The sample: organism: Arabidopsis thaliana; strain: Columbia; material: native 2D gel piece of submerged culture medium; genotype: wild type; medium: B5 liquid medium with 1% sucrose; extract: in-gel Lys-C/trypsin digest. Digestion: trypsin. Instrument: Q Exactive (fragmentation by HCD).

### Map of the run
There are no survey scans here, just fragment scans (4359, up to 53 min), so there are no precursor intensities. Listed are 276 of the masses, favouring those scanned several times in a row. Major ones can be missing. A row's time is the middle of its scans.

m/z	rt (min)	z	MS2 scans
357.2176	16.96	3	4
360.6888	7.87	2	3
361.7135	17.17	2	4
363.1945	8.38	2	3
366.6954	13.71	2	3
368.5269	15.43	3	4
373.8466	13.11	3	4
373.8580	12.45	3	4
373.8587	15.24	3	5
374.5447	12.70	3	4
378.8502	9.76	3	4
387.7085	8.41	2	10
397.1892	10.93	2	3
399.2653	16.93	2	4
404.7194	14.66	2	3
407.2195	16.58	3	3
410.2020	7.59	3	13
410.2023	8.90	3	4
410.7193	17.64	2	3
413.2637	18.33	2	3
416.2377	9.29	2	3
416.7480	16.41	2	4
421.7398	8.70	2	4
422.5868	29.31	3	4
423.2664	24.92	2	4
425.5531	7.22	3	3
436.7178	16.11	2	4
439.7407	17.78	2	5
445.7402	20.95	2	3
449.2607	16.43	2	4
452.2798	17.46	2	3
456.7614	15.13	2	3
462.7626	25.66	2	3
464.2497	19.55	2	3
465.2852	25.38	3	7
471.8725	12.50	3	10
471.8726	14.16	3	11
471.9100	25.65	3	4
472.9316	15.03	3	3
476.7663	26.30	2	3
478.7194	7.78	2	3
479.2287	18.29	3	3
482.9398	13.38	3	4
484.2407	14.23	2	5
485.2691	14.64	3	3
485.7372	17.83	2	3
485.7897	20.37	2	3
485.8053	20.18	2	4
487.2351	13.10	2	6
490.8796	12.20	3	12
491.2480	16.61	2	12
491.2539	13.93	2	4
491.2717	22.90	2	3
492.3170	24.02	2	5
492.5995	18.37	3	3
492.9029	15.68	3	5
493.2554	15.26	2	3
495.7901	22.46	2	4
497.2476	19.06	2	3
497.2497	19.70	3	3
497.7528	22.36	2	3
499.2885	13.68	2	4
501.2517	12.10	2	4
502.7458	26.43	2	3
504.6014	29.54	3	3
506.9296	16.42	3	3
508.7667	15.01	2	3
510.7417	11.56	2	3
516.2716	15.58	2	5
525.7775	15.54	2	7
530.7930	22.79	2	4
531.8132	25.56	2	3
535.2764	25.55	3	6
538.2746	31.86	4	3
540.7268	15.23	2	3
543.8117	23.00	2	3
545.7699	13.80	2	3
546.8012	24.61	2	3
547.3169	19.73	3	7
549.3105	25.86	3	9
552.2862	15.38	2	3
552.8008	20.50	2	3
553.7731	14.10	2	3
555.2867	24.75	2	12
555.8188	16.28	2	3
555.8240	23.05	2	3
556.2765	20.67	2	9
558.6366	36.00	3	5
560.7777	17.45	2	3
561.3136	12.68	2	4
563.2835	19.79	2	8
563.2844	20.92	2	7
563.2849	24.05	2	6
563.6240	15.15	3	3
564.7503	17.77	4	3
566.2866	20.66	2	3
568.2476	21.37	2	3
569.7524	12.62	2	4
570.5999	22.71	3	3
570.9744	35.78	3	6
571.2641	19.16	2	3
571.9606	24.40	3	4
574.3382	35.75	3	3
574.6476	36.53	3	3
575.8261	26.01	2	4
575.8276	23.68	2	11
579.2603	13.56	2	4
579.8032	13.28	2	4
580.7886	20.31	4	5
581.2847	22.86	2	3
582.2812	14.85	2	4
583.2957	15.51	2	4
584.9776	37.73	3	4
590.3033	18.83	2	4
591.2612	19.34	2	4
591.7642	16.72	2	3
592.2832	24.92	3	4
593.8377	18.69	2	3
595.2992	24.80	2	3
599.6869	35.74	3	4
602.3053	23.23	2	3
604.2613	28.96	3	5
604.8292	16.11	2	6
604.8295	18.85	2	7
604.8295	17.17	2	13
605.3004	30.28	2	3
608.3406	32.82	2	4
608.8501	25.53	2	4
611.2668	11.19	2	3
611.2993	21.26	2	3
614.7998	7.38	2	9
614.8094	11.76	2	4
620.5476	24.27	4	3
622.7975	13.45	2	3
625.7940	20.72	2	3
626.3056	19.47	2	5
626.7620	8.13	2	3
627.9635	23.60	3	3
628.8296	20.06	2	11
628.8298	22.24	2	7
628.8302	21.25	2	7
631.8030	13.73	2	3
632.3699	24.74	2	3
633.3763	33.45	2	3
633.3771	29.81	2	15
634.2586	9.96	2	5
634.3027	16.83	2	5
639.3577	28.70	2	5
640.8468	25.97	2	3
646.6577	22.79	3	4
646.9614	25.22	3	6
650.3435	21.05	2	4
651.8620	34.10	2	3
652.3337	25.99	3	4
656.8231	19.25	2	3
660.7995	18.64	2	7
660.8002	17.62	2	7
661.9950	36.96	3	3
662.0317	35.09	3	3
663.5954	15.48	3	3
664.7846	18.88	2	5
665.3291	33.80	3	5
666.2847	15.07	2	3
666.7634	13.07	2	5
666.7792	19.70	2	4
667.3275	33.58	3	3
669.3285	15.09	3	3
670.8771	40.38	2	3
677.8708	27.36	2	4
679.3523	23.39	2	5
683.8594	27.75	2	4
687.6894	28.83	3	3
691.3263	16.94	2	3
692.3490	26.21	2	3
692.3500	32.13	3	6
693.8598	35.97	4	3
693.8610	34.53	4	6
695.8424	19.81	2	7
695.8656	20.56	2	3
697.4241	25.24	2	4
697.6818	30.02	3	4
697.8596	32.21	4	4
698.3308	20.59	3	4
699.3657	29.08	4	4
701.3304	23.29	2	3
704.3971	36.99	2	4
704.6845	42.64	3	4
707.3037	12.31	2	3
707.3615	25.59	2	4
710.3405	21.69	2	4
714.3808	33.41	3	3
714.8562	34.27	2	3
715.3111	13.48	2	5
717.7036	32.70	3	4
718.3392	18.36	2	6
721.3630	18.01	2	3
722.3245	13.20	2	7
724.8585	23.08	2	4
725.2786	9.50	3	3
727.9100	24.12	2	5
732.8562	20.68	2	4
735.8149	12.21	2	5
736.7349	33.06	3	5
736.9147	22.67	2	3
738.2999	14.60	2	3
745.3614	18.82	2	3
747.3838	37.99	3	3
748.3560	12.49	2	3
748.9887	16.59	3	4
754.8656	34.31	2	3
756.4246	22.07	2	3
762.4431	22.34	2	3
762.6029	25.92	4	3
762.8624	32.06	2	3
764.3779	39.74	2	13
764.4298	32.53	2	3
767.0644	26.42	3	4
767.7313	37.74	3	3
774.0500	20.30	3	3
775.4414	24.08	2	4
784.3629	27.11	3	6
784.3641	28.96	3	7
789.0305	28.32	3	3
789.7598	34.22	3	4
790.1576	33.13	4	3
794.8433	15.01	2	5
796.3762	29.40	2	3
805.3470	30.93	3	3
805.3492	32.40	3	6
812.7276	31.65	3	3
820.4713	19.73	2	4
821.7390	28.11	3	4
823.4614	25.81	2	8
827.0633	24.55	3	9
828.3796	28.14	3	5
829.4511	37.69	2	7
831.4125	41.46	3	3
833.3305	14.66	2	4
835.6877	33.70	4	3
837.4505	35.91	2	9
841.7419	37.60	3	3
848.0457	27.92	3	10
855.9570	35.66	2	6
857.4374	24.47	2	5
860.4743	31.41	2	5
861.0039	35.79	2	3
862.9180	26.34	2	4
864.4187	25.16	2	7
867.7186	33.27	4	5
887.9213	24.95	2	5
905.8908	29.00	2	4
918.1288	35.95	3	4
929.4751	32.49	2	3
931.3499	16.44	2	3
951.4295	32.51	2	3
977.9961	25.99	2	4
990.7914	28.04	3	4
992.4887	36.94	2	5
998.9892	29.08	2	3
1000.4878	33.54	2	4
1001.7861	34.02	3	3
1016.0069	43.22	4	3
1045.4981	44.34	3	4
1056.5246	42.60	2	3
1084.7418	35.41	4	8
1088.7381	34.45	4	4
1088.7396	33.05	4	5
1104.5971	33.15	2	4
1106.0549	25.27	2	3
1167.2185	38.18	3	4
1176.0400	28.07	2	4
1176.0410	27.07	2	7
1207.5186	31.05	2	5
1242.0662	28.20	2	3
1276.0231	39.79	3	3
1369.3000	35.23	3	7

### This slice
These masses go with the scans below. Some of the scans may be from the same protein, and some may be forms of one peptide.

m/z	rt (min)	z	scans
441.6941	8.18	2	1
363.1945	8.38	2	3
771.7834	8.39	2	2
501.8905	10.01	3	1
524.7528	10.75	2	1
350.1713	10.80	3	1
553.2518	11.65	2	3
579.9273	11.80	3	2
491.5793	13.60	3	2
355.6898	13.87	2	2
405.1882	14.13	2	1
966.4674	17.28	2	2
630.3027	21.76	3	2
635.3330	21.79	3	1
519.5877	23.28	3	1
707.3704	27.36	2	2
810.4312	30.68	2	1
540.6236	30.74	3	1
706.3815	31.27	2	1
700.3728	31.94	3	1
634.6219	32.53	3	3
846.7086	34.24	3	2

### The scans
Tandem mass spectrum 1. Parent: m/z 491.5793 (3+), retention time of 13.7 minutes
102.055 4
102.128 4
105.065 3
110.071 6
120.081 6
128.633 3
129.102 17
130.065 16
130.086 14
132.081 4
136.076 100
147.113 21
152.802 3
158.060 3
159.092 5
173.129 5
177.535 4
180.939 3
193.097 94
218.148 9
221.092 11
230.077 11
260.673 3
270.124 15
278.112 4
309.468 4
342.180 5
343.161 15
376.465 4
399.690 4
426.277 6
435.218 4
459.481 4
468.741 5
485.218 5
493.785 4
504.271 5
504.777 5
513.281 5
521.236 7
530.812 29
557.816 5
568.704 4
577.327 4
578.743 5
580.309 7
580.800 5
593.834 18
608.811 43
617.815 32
Assignments: no ion series assigned
Hits: unidentified

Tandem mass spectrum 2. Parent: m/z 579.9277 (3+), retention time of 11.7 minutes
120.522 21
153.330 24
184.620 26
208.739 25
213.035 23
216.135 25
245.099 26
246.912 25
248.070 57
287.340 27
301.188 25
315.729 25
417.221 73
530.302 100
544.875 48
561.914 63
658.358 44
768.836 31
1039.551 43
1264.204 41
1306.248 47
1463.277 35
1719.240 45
Assignments:
  417.221 y_3
  530.302 y_4
  658.358 y_5
  248.070 b_2
Hits:
1. SC[+57.0215]C[+57.0215]NSKDDLQLQNR, probability 90%
Source protein: HIPL2 protein (HIPL2, Q94F08, Arabidopsis thaliana)

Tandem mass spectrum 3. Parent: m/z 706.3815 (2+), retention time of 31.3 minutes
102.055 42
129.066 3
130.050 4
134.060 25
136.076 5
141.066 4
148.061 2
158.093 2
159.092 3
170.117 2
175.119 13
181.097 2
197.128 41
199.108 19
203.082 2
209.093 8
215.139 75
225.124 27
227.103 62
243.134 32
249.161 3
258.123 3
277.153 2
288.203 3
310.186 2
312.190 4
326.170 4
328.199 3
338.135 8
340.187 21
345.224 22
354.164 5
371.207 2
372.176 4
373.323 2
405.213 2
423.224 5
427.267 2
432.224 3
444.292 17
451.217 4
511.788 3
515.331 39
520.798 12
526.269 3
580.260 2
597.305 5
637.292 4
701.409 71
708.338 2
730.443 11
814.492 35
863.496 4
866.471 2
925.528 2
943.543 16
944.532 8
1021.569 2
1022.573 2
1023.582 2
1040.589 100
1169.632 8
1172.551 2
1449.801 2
Assignments:
  175.119 y_1
  288.203 y_2
  345.224 y_3
  444.292 y_4
  515.331 y_5
  701.409 y_6
  814.492 y_7
  943.543 y_8
  1040.589 y_9
  520.798 y_9²⁺
  1169.632 y_10
  243.134 b_2
  372.176 b_3
  158.093 y_1-NH3
  328.199 y_3-NH3
  427.267 y_4-NH3
  925.528 y_8-H2O
  1022.573 y_9-H2O
  511.788 y_9-H2O²⁺
  225.124 b_2-H2O
  354.164 b_3-H2O
  451.217 b_4-H2O
  580.260 b_5-H2O
  102.055 a_1
  215.139 a_2
  199.108 int. EP-CO
  209.093 int. EP-H2O
  227.103 int. EP
  258.123 int. WA
  340.187 int. LEP
  371.207 int. IWA
  526.269 int. PEIW
  597.305 int. PEIWA
  159.092 Imm-W
  1023.582 y_9-H2O+i
Hits:
1. ELEPEIWAVGLR, probability 99%
Source protein: HIPL1 protein (HIPL1, Q9SSG3, Arabidopsis thaliana)

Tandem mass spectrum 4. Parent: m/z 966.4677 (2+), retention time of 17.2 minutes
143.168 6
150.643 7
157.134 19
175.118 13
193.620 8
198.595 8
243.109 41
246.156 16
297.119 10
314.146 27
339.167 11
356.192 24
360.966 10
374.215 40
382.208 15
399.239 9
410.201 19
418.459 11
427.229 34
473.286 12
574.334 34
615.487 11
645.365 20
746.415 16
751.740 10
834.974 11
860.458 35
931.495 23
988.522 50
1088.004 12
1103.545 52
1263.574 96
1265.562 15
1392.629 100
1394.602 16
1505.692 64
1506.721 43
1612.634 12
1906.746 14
Assignments:
  175.118 y_1
  246.156 y_2
  374.215 y_3
  473.286 y_4
  574.334 y_5
  645.365 y_6
  746.415 y_7
  860.458 y_8
  931.495 y_9
  988.522 y_10
  1103.545 y_11
  1263.574 y_12
  1392.629 y_13
  1505.692 y_14
  356.192 b_4
  427.229 b_5
  339.167 b_4-NH3
  410.201 b_5-NH3
  157.134 a_2
  243.109 int. NGA
Hits:
1. AINGALEC[+57.0215]DGANTATVQAR, probability 99%
Source protein: Endochitinase EP3 (EP3, Q9M2U5, Arabidopsis thaliana)

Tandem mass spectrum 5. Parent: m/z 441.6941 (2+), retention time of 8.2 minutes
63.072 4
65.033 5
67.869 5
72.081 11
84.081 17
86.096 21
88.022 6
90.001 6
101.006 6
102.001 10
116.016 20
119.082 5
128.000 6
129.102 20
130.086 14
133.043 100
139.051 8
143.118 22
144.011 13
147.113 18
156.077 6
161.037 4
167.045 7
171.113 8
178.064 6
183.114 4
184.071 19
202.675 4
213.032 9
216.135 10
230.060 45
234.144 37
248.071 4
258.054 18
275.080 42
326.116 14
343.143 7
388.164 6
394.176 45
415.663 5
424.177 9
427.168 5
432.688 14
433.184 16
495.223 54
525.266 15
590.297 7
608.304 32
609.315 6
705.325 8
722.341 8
Assignments:
  147.113 y_1
  234.144 y_2
  394.176 y_3
  495.223 y_4
  608.304 y_5
  722.341 y_6
  275.080 b_2
  388.164 b_3
  129.102 y_1-H2O
  130.086 y_1-NH3
  216.135 y_2-H2O
  590.297 y_5-H2O
  705.325 y_6-NH3
  258.054 b_2-NH3
  133.043 a_1
  432.688 parent-H2O²⁺
  433.184 parent-NH3²⁺
  230.060 int. C[+57.0215]S-H2O
  248.071 int. C[+57.0215]S
  84.081 Imm-K-NH3
  86.096 Imm-L/I
Hits:
1. C[+57.0215]NLTC[+57.0215]SK, probability 99%
Source protein: HIPL1 protein (HIPL1, Q9SSG3, Arabidopsis thaliana)

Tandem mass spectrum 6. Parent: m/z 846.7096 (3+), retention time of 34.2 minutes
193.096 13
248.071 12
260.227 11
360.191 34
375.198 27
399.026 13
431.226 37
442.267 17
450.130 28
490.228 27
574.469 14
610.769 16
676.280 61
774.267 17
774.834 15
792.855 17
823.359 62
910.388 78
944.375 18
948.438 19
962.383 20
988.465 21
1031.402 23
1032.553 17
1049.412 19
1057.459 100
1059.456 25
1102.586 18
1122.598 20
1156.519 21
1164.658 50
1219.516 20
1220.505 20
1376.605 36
Assignments:
  375.198 y_3
  490.228 y_4
  676.280 y_6
  823.359 y_7
  910.388 y_8
  1057.459 y_9
  1156.519 y_10
  1376.605 y_12
  248.071 b_2
  450.130 b_4
  962.383 b_10
  1049.412 b_11
  1219.516 b_13
  774.267 b_8-H2O
  944.375 b_10-H2O
  1031.402 b_11-H2O
Hits:
1. C[+57.0215]SDSPGTSGLSLGYVFSFGEDNNK, probability 99%
Source protein: HIPL1 protein (HIPL1, Q9SSG3, Arabidopsis thaliana)

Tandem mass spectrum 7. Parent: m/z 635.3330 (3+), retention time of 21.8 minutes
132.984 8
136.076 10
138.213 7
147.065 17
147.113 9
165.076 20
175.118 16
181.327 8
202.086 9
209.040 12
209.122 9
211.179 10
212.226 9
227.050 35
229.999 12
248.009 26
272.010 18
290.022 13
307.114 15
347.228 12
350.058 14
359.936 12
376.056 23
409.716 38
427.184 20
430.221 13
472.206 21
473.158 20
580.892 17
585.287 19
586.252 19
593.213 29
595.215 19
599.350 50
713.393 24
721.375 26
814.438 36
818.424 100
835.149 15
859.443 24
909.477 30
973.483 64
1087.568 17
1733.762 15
Assignments:
  147.113 y_1
  347.228 y_3
  721.375 y_7
  818.424 y_8
  409.716 y_8²⁺
  859.443 b_7
  430.221 b_7²⁺
  973.483 b_8
  909.477 b_8-CH4SO
  472.206 int. PSASE
  585.287 int. PSASEI
Hits:
1. IM[+15.9949]RLDVDNIPSASEISK, probability 90%
Source protein: HIPL1 protein (HIPL1, Q9SSG3, Arabidopsis thaliana)

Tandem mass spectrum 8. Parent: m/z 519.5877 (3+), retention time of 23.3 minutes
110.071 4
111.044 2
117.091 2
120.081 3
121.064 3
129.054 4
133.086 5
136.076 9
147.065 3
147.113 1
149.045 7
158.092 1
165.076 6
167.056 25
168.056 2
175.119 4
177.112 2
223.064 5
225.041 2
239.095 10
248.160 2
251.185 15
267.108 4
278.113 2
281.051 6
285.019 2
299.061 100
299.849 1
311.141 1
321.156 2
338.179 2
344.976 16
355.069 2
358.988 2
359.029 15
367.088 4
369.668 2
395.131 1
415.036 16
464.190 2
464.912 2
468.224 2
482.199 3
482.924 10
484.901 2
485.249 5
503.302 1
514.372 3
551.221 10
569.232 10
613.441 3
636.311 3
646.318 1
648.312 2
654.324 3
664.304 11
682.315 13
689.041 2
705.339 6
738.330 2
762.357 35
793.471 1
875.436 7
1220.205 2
Assignments:
  175.119 y_1
  338.179 y_2
  485.249 y_3
  648.312 y_4
  705.339 y_5
  762.357 y_6
  875.436 y_7
  267.108 b_2
  482.199 b_5
  569.232 b_6
  682.315 b_7
  158.092 y_1-NH3
  321.156 y_2-NH3
  468.224 y_3-NH3
  464.190 b_5-H2O
  551.221 b_6-H2O
  664.304 b_7-H2O
  654.324 a_7
  278.113 int. GGY
  110.071 Imm-H
  120.081 Imm-F
  136.076 Imm-Y
Hits:
1. HEGSASIIGGYFYR, probability 99%
Source protein: HIPL2 protein (HIPL2, Q94F08, Arabidopsis thaliana)

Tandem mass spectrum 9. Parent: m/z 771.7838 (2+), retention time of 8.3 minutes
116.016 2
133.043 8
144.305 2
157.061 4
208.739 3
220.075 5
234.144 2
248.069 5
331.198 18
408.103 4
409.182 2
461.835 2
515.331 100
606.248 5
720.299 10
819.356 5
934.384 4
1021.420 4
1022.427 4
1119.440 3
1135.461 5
Assignments:
  234.144 y_2
  331.198 y_3
  606.248 y_5
  720.299 y_6
  819.356 y_7
  934.384 y_8
  1021.420 y_9
  1135.461 y_10
  248.069 b_2
  408.103 b_3
  133.043 a_1
  220.075 a_2
  1022.427 y_9+i
Hits:
1. C[+57.0215]SC[+57.0215]NSDVNC[+57.0215]DPSK, probability 99%
Source protein: HIPL1 protein (HIPL1, Q9SSG3, Arabidopsis thaliana)

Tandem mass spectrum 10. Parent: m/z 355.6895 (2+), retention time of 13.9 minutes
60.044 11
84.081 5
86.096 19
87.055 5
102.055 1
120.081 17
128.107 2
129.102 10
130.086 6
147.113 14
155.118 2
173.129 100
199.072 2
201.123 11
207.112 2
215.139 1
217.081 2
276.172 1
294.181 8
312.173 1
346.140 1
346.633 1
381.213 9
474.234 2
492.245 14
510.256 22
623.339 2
Assignments: no ion series assigned
Hits: not identified

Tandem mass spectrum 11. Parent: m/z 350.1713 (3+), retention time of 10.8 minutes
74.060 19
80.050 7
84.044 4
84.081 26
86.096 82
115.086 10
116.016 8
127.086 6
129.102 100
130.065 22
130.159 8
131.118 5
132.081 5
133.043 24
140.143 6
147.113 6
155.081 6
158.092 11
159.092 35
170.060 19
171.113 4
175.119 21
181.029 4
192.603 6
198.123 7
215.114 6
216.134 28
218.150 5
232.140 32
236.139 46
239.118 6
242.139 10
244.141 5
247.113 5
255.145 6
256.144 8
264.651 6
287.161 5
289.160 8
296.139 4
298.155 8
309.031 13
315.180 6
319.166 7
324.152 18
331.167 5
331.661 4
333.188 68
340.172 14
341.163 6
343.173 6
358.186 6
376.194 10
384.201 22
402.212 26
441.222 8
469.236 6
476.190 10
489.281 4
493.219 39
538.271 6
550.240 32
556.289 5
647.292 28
Assignments:
  175.119 y_1
  232.140 y_2
  333.188 y_3
  493.219 y_4
  247.113 y_4²⁺
  550.240 y_5
  647.292 y_6
  324.152 y_6²⁺
  216.134 b_2
  402.212 b_3
  556.289 b_5
  158.092 y_1-NH3
  215.114 y_2-NH3
  315.180 y_3-H2O
  476.190 y_4-NH3
  198.123 b_2-H2O
  384.201 b_3-H2O
  192.603 b_3-H2O²⁺
  538.271 b_5-H2O
  127.086 int. PG-CO
  155.081 int. PG
  341.163 int. WPG
  74.060 Imm-T
  84.081 Imm-K-NH3
  133.043 Imm-C(cam)
  159.092 Imm-W
Hits:
1. SKWPGC[+57.0215]TGR, probability 98%
Source protein: HIPL1 protein (HIPL1, Q9SSG3, Arabidopsis thaliana)

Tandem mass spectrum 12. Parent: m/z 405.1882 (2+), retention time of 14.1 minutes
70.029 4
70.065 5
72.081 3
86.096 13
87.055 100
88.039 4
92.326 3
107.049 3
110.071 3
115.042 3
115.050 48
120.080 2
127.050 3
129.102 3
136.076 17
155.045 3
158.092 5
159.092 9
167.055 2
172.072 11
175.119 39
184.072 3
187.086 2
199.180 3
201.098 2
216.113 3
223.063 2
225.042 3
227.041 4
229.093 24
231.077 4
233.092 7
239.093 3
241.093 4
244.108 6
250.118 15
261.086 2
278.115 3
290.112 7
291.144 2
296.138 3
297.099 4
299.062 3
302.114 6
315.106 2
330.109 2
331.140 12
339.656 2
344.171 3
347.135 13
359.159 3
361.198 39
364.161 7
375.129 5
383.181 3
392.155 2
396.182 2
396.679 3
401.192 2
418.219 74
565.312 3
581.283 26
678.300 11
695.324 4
Assignments:
  175.119 y_1
  361.198 y_2
  418.219 y_3
  581.283 y_4
  291.144 y_4²⁺
  695.324 y_5
  115.050 b_2
  229.093 b_3
  392.155 b_4
  158.092 y_1-NH3
  344.171 y_2-NH3
  401.192 y_3-NH3
  678.300 y_5-NH3
  339.656 y_5-NH3²⁺
  375.129 b_4-NH3
  87.055 a_2
  201.098 a_3
  364.161 a_4
  396.182 parent-H2O²⁺
  396.679 parent-NH3²⁺
  172.072 int. GN
  216.113 int. GW-CO
  244.108 int. GW
  250.118 int. NY-CO
  278.115 int. NY
  136.076 Imm-Y
  159.092 Imm-W
Hits:
1. GGNYGWR, probability 99%
Source protein: HIPL1 protein (HIPL1, Q9SSG3, Arabidopsis thaliana) (or a close relative)

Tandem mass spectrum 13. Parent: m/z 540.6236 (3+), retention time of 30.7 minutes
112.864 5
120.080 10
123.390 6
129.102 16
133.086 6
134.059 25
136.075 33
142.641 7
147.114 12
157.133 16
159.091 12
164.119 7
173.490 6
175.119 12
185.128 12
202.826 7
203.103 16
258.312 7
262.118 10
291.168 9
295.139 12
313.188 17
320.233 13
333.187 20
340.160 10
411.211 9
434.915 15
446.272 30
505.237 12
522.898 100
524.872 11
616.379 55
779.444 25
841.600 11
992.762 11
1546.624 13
Assignments:
  175.119 y_1
  333.187 y_3
  446.272 y_4
  616.379 y_6
  779.444 y_7
  185.128 b_2
  313.188 b_3
  157.133 a_2
  136.075 Imm-Y
  159.091 Imm-W
Hits:
1. ALQAPSSWYGLISAR, probability 99%
Source protein: Receptor serine/threonine kinase-like protein (T9A21.100, O49728, Arabidopsis thaliana)

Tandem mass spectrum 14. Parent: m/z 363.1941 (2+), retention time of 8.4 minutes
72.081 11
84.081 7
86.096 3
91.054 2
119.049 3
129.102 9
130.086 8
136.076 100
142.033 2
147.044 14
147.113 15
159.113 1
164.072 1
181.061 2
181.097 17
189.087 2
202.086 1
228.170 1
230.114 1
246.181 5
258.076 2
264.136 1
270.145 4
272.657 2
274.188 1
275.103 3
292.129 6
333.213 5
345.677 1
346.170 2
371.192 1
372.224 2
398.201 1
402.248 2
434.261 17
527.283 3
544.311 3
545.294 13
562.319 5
Assignments: no ion series assigned
Hits: no peptide assigned

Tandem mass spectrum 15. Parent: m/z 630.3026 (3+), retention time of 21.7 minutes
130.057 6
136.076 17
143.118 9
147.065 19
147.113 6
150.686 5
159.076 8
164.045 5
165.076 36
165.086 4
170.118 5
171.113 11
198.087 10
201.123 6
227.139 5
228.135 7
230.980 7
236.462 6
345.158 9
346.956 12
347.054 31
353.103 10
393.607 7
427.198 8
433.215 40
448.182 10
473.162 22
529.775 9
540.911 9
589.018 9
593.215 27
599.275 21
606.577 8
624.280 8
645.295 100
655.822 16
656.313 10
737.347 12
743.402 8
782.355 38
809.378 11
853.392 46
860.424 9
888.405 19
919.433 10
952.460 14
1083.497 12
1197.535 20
Assignments:
  433.215 y_4
  645.295 y_6
  782.355 y_7
  853.392 y_8
  427.198 y_8²⁺
  952.460 y_9
  1083.497 y_10
  1197.535 y_11
  599.275 y_11²⁺
  655.822 y_12²⁺
  737.347 y_13²⁺
  809.378 y_15²⁺
  888.405 y_17²⁺
  171.113 b_2
  919.433 b_9-H2O
  143.118 a_2
  159.076 int. GT
  228.135 int. LN
  345.158 int. NMV
  136.076 Imm-Y
Hits:
1. IGTGSYLNMVAHPDGSNR, probability 99%
Source protein: HIPL2 protein (HIPL2, Q94F08, Arabidopsis thaliana)

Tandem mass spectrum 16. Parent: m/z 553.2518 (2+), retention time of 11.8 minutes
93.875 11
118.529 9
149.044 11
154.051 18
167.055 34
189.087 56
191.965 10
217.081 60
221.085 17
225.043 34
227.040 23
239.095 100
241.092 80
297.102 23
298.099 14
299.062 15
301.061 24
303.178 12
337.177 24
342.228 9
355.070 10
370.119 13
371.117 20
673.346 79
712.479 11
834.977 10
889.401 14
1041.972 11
Assignments:
  303.178 y_3
  673.346 y_6
  337.177 y_6²⁺
  217.081 b_2
  189.087 a_2
Hits:
1. SETDPC[+57.0215]IAGR, probability 90%
Source protein: HIPL1 protein (HIPL1, Q9SSG3, Arabidopsis thaliana)

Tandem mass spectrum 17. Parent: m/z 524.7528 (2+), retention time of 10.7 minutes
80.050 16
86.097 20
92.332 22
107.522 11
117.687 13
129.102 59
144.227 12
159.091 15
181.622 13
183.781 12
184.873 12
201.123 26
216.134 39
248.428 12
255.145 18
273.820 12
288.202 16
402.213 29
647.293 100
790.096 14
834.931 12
The same neutral mass as scan 11, at another charge and at about the same time. Recurring here: scan 11's b_2, b_3 and y_6.
Assignments:
  647.293 y_6
  216.134 b_2
  402.213 b_3
  159.091 Imm-W
Hits:
1. SKWPGC[+57.0215]TGR, probability 85%
Source protein: HIPL1 protein (HIPL1, Q9SSG3, Arabidopsis thaliana)

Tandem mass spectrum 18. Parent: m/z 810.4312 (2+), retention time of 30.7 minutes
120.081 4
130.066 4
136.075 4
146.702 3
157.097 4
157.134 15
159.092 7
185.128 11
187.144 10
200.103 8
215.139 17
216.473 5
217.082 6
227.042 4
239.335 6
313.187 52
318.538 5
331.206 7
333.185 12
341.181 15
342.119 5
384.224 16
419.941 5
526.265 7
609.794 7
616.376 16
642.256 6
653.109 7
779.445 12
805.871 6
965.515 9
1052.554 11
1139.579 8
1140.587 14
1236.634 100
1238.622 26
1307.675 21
Same neutral mass as scan 13, at another charge and at about the same time. The peaks in common include scan 13's b_2, b_3, y_3, y_6 and y_7.
Assignments:
  333.185 y_3
  616.376 y_6
  779.445 y_7
  965.515 y_8
  1052.554 y_9
  1139.579 y_10
  1236.634 y_11
  1307.675 y_12
  185.128 b_2
  313.187 b_3
  384.224 b_4
  157.134 a_2
  200.103 int. QA
  136.075 Imm-Y
  159.092 Imm-W
Hits:
1. ALQAPSSWYGLISAR, probability 99%
Source protein: Receptor serine/threonine kinase-like protein (T9A21.100, O49728, Arabidopsis thaliana)

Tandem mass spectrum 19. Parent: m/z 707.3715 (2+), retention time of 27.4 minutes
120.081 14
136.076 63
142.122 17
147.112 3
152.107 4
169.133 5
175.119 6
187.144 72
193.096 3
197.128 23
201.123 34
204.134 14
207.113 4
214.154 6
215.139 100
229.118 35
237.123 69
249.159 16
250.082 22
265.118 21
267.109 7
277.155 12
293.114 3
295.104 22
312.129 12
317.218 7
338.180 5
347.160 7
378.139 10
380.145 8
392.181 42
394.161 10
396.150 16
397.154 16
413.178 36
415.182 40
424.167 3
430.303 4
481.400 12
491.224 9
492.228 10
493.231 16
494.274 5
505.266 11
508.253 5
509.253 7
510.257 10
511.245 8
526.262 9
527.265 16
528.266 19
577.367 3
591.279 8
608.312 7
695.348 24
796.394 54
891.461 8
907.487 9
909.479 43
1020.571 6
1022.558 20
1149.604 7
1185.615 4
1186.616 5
Assignments:
  175.119 y_1
  338.180 y_2
  494.274 y_4
  608.312 y_5
  695.348 y_6
  796.394 y_7
  909.479 y_8
  1022.558 y_9
  1185.615 y_10
  229.118 b_2
  392.181 b_3
  505.266 b_4
  891.461 y_8-H2O
  201.123 a_2
  136.076 Imm-Y
  1186.616 y_10+i
Hits:
1. DIYLLTSNGVYR, probability 99%
Source protein: HIPL1 protein (HIPL1, Q9SSG3, Arabidopsis thaliana)

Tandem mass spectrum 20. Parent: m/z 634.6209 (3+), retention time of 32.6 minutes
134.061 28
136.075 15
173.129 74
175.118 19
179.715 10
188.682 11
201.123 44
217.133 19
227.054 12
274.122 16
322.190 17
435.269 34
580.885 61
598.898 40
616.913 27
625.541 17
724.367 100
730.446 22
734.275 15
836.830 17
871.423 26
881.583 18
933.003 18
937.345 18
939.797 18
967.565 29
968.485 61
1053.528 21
Assignments:
  175.118 y_1
  322.190 y_2
  435.269 y_3
  724.367 y_6
  871.423 y_7
  968.485 y_8
  201.123 b_2
  173.129 a_2
  274.122 int. LC[+57.0215]
Hits:
1. SILC[+57.0215]ANC[+57.0215]DPFSSDLFR, probability 90%
Source protein: HIPL1 protein (HIPL1, Q9SSG3, Arabidopsis thaliana)

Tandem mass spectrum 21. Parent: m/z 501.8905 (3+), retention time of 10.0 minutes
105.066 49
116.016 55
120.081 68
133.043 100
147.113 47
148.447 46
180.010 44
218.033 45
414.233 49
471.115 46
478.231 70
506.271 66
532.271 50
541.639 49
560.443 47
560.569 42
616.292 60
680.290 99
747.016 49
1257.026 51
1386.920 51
Assignments:
  147.113 y_1
  478.231 y_4
  680.290 y_6
  506.271 b_4
  414.233 y_4-CH4SO
  616.292 y_6-CH4SO
  120.081 Imm-F
  133.043 Imm-C(cam)
Hits:
1. RTTFSC[+57.0215]ASDSPM[+15.9949]K, probability 90%
Source protein: HIPL1 protein (HIPL1, Q9SSG3, Arabidopsis thaliana)

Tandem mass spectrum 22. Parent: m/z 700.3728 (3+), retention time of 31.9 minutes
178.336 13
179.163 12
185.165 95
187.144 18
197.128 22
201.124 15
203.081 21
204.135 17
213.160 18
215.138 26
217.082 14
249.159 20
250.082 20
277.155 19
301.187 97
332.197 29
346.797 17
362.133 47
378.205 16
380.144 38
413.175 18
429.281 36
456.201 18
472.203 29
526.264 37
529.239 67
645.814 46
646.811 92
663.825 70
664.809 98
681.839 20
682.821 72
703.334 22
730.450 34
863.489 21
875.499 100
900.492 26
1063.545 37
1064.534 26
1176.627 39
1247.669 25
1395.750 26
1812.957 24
Assignments:
  204.135 y_2
  301.187 y_3
  429.281 y_4
  900.492 y_8
  1063.545 y_9
  1176.627 y_10
  1247.669 y_11
  213.160 b_2
  185.165 a_2
  332.197 int. LFA
  362.133 int. DTY-H2O
  378.205 int. TYL
  380.144 int. DTY
  472.203 int. DENL
Hits:
1. VIDTYLFALYDENLKPGK, probability 90%
Source protein: glucan endo-1,3-beta-D-glucosidase (AN1_LOCUS24460, A0A654G7V6, Arabidopsis thaliana)

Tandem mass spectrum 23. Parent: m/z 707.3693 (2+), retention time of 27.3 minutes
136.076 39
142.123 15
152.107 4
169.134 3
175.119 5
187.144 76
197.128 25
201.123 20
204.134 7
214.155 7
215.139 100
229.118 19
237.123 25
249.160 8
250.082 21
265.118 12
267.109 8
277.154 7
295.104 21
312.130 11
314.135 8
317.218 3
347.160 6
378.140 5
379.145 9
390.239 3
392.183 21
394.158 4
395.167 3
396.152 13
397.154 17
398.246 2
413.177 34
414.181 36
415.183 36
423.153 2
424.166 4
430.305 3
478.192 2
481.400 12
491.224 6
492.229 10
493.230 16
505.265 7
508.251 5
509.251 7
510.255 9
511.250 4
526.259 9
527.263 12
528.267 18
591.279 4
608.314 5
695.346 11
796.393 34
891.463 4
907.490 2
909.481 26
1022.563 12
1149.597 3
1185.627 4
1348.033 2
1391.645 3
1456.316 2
The same precursor as scan 19 and at about the same time. Recurring here: that scan's b_4, y_1, y_5, y_6, y_7, y_8, y_9 and y_10.
Assignments:
  175.119 y_1
  608.314 y_5
  695.346 y_6
  796.393 y_7
  909.481 y_8
  1022.563 y_9
  1185.627 y_10
  229.118 b_2
  392.183 b_3
  505.265 b_4
  891.463 y_8-H2O
  201.123 a_2
  390.239 int. IYL
  136.076 Imm-Y
Hits:
1. DIYLLTSNGVYR, probability 99%
Source protein: HIPL1 protein (HIPL1, Q9SSG3, Arabidopsis thaliana)

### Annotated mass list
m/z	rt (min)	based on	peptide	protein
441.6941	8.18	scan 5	C[+57.0215]NLTC[+57.0215]SK	HIPL1
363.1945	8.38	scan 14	unknown	-
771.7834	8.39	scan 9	C[+57.0215]SC[+57.0215]NSDVNC[+57.0215]DPSK	HIPL1
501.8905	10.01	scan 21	RTTFSC[+57.0215]ASDSPM[+15.9949]K	HIPL1
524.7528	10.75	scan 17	SKWPGC[+57.0215]TGR	HIPL1
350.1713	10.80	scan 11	SKWPGC[+57.0215]TGR	HIPL1
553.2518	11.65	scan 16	SETDPC[+57.0215]IAGR	HIPL1
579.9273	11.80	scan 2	SC[+57.0215]C[+57.0215]NSKDDLQLQNR	HIPL2
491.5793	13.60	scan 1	unknown	-
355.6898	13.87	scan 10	unknown	-
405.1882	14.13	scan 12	GGNYGWR	HIPL1 (or a close relative)
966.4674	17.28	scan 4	AINGALEC[+57.0215]DGANTATVQAR	EP3
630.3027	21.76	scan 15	IGTGSYLNMVAHPDGSNR	HIPL2
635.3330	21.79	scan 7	IM[+15.9949]RLDVDNIPSASEISK	HIPL1
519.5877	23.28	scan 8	HEGSASIIGGYFYR	HIPL2
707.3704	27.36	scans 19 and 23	DIYLLTSNGVYR	HIPL1
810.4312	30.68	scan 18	ALQAPSSWYGLISAR	T9A21.100
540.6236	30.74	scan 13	ALQAPSSWYGLISAR	T9A21.100
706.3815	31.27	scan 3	ELEPEIWAVGLR	HIPL1
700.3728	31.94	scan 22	VIDTYLFALYDENLKPGK	glucan endo-1,3-beta-D-glucosidase (A0A654G7V6)
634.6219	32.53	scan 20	SILC[+57.0215]ANC[+57.0215]DPFSSDLFR	HIPL1
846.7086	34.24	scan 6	C[+57.0215]SDSPGTSGLSLGYVFSFGEDNNK	HIPL1

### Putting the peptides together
- Scans 2, 8 and 15: 3 peptides of HIPL2 protein (HIPL2, Q94F08, Arabidopsis thaliana). These scans cover residues 51-64, 208-225 and 535-548 of its 696 residues.
- Scans 3, 5, 6, 7, 9, 11, 12, 16, 17, 19, 20, 21 and 23: 11 peptides of HIPL1 protein (HIPL1, Q9SSG3, Arabidopsis thaliana). These scans cover residues 79-94, 294-315, 407-423, 443-454, 488-494, 548-557, 585-633 and 640-646 of its 695 residues. 1 of the peptides could also come from a close relative.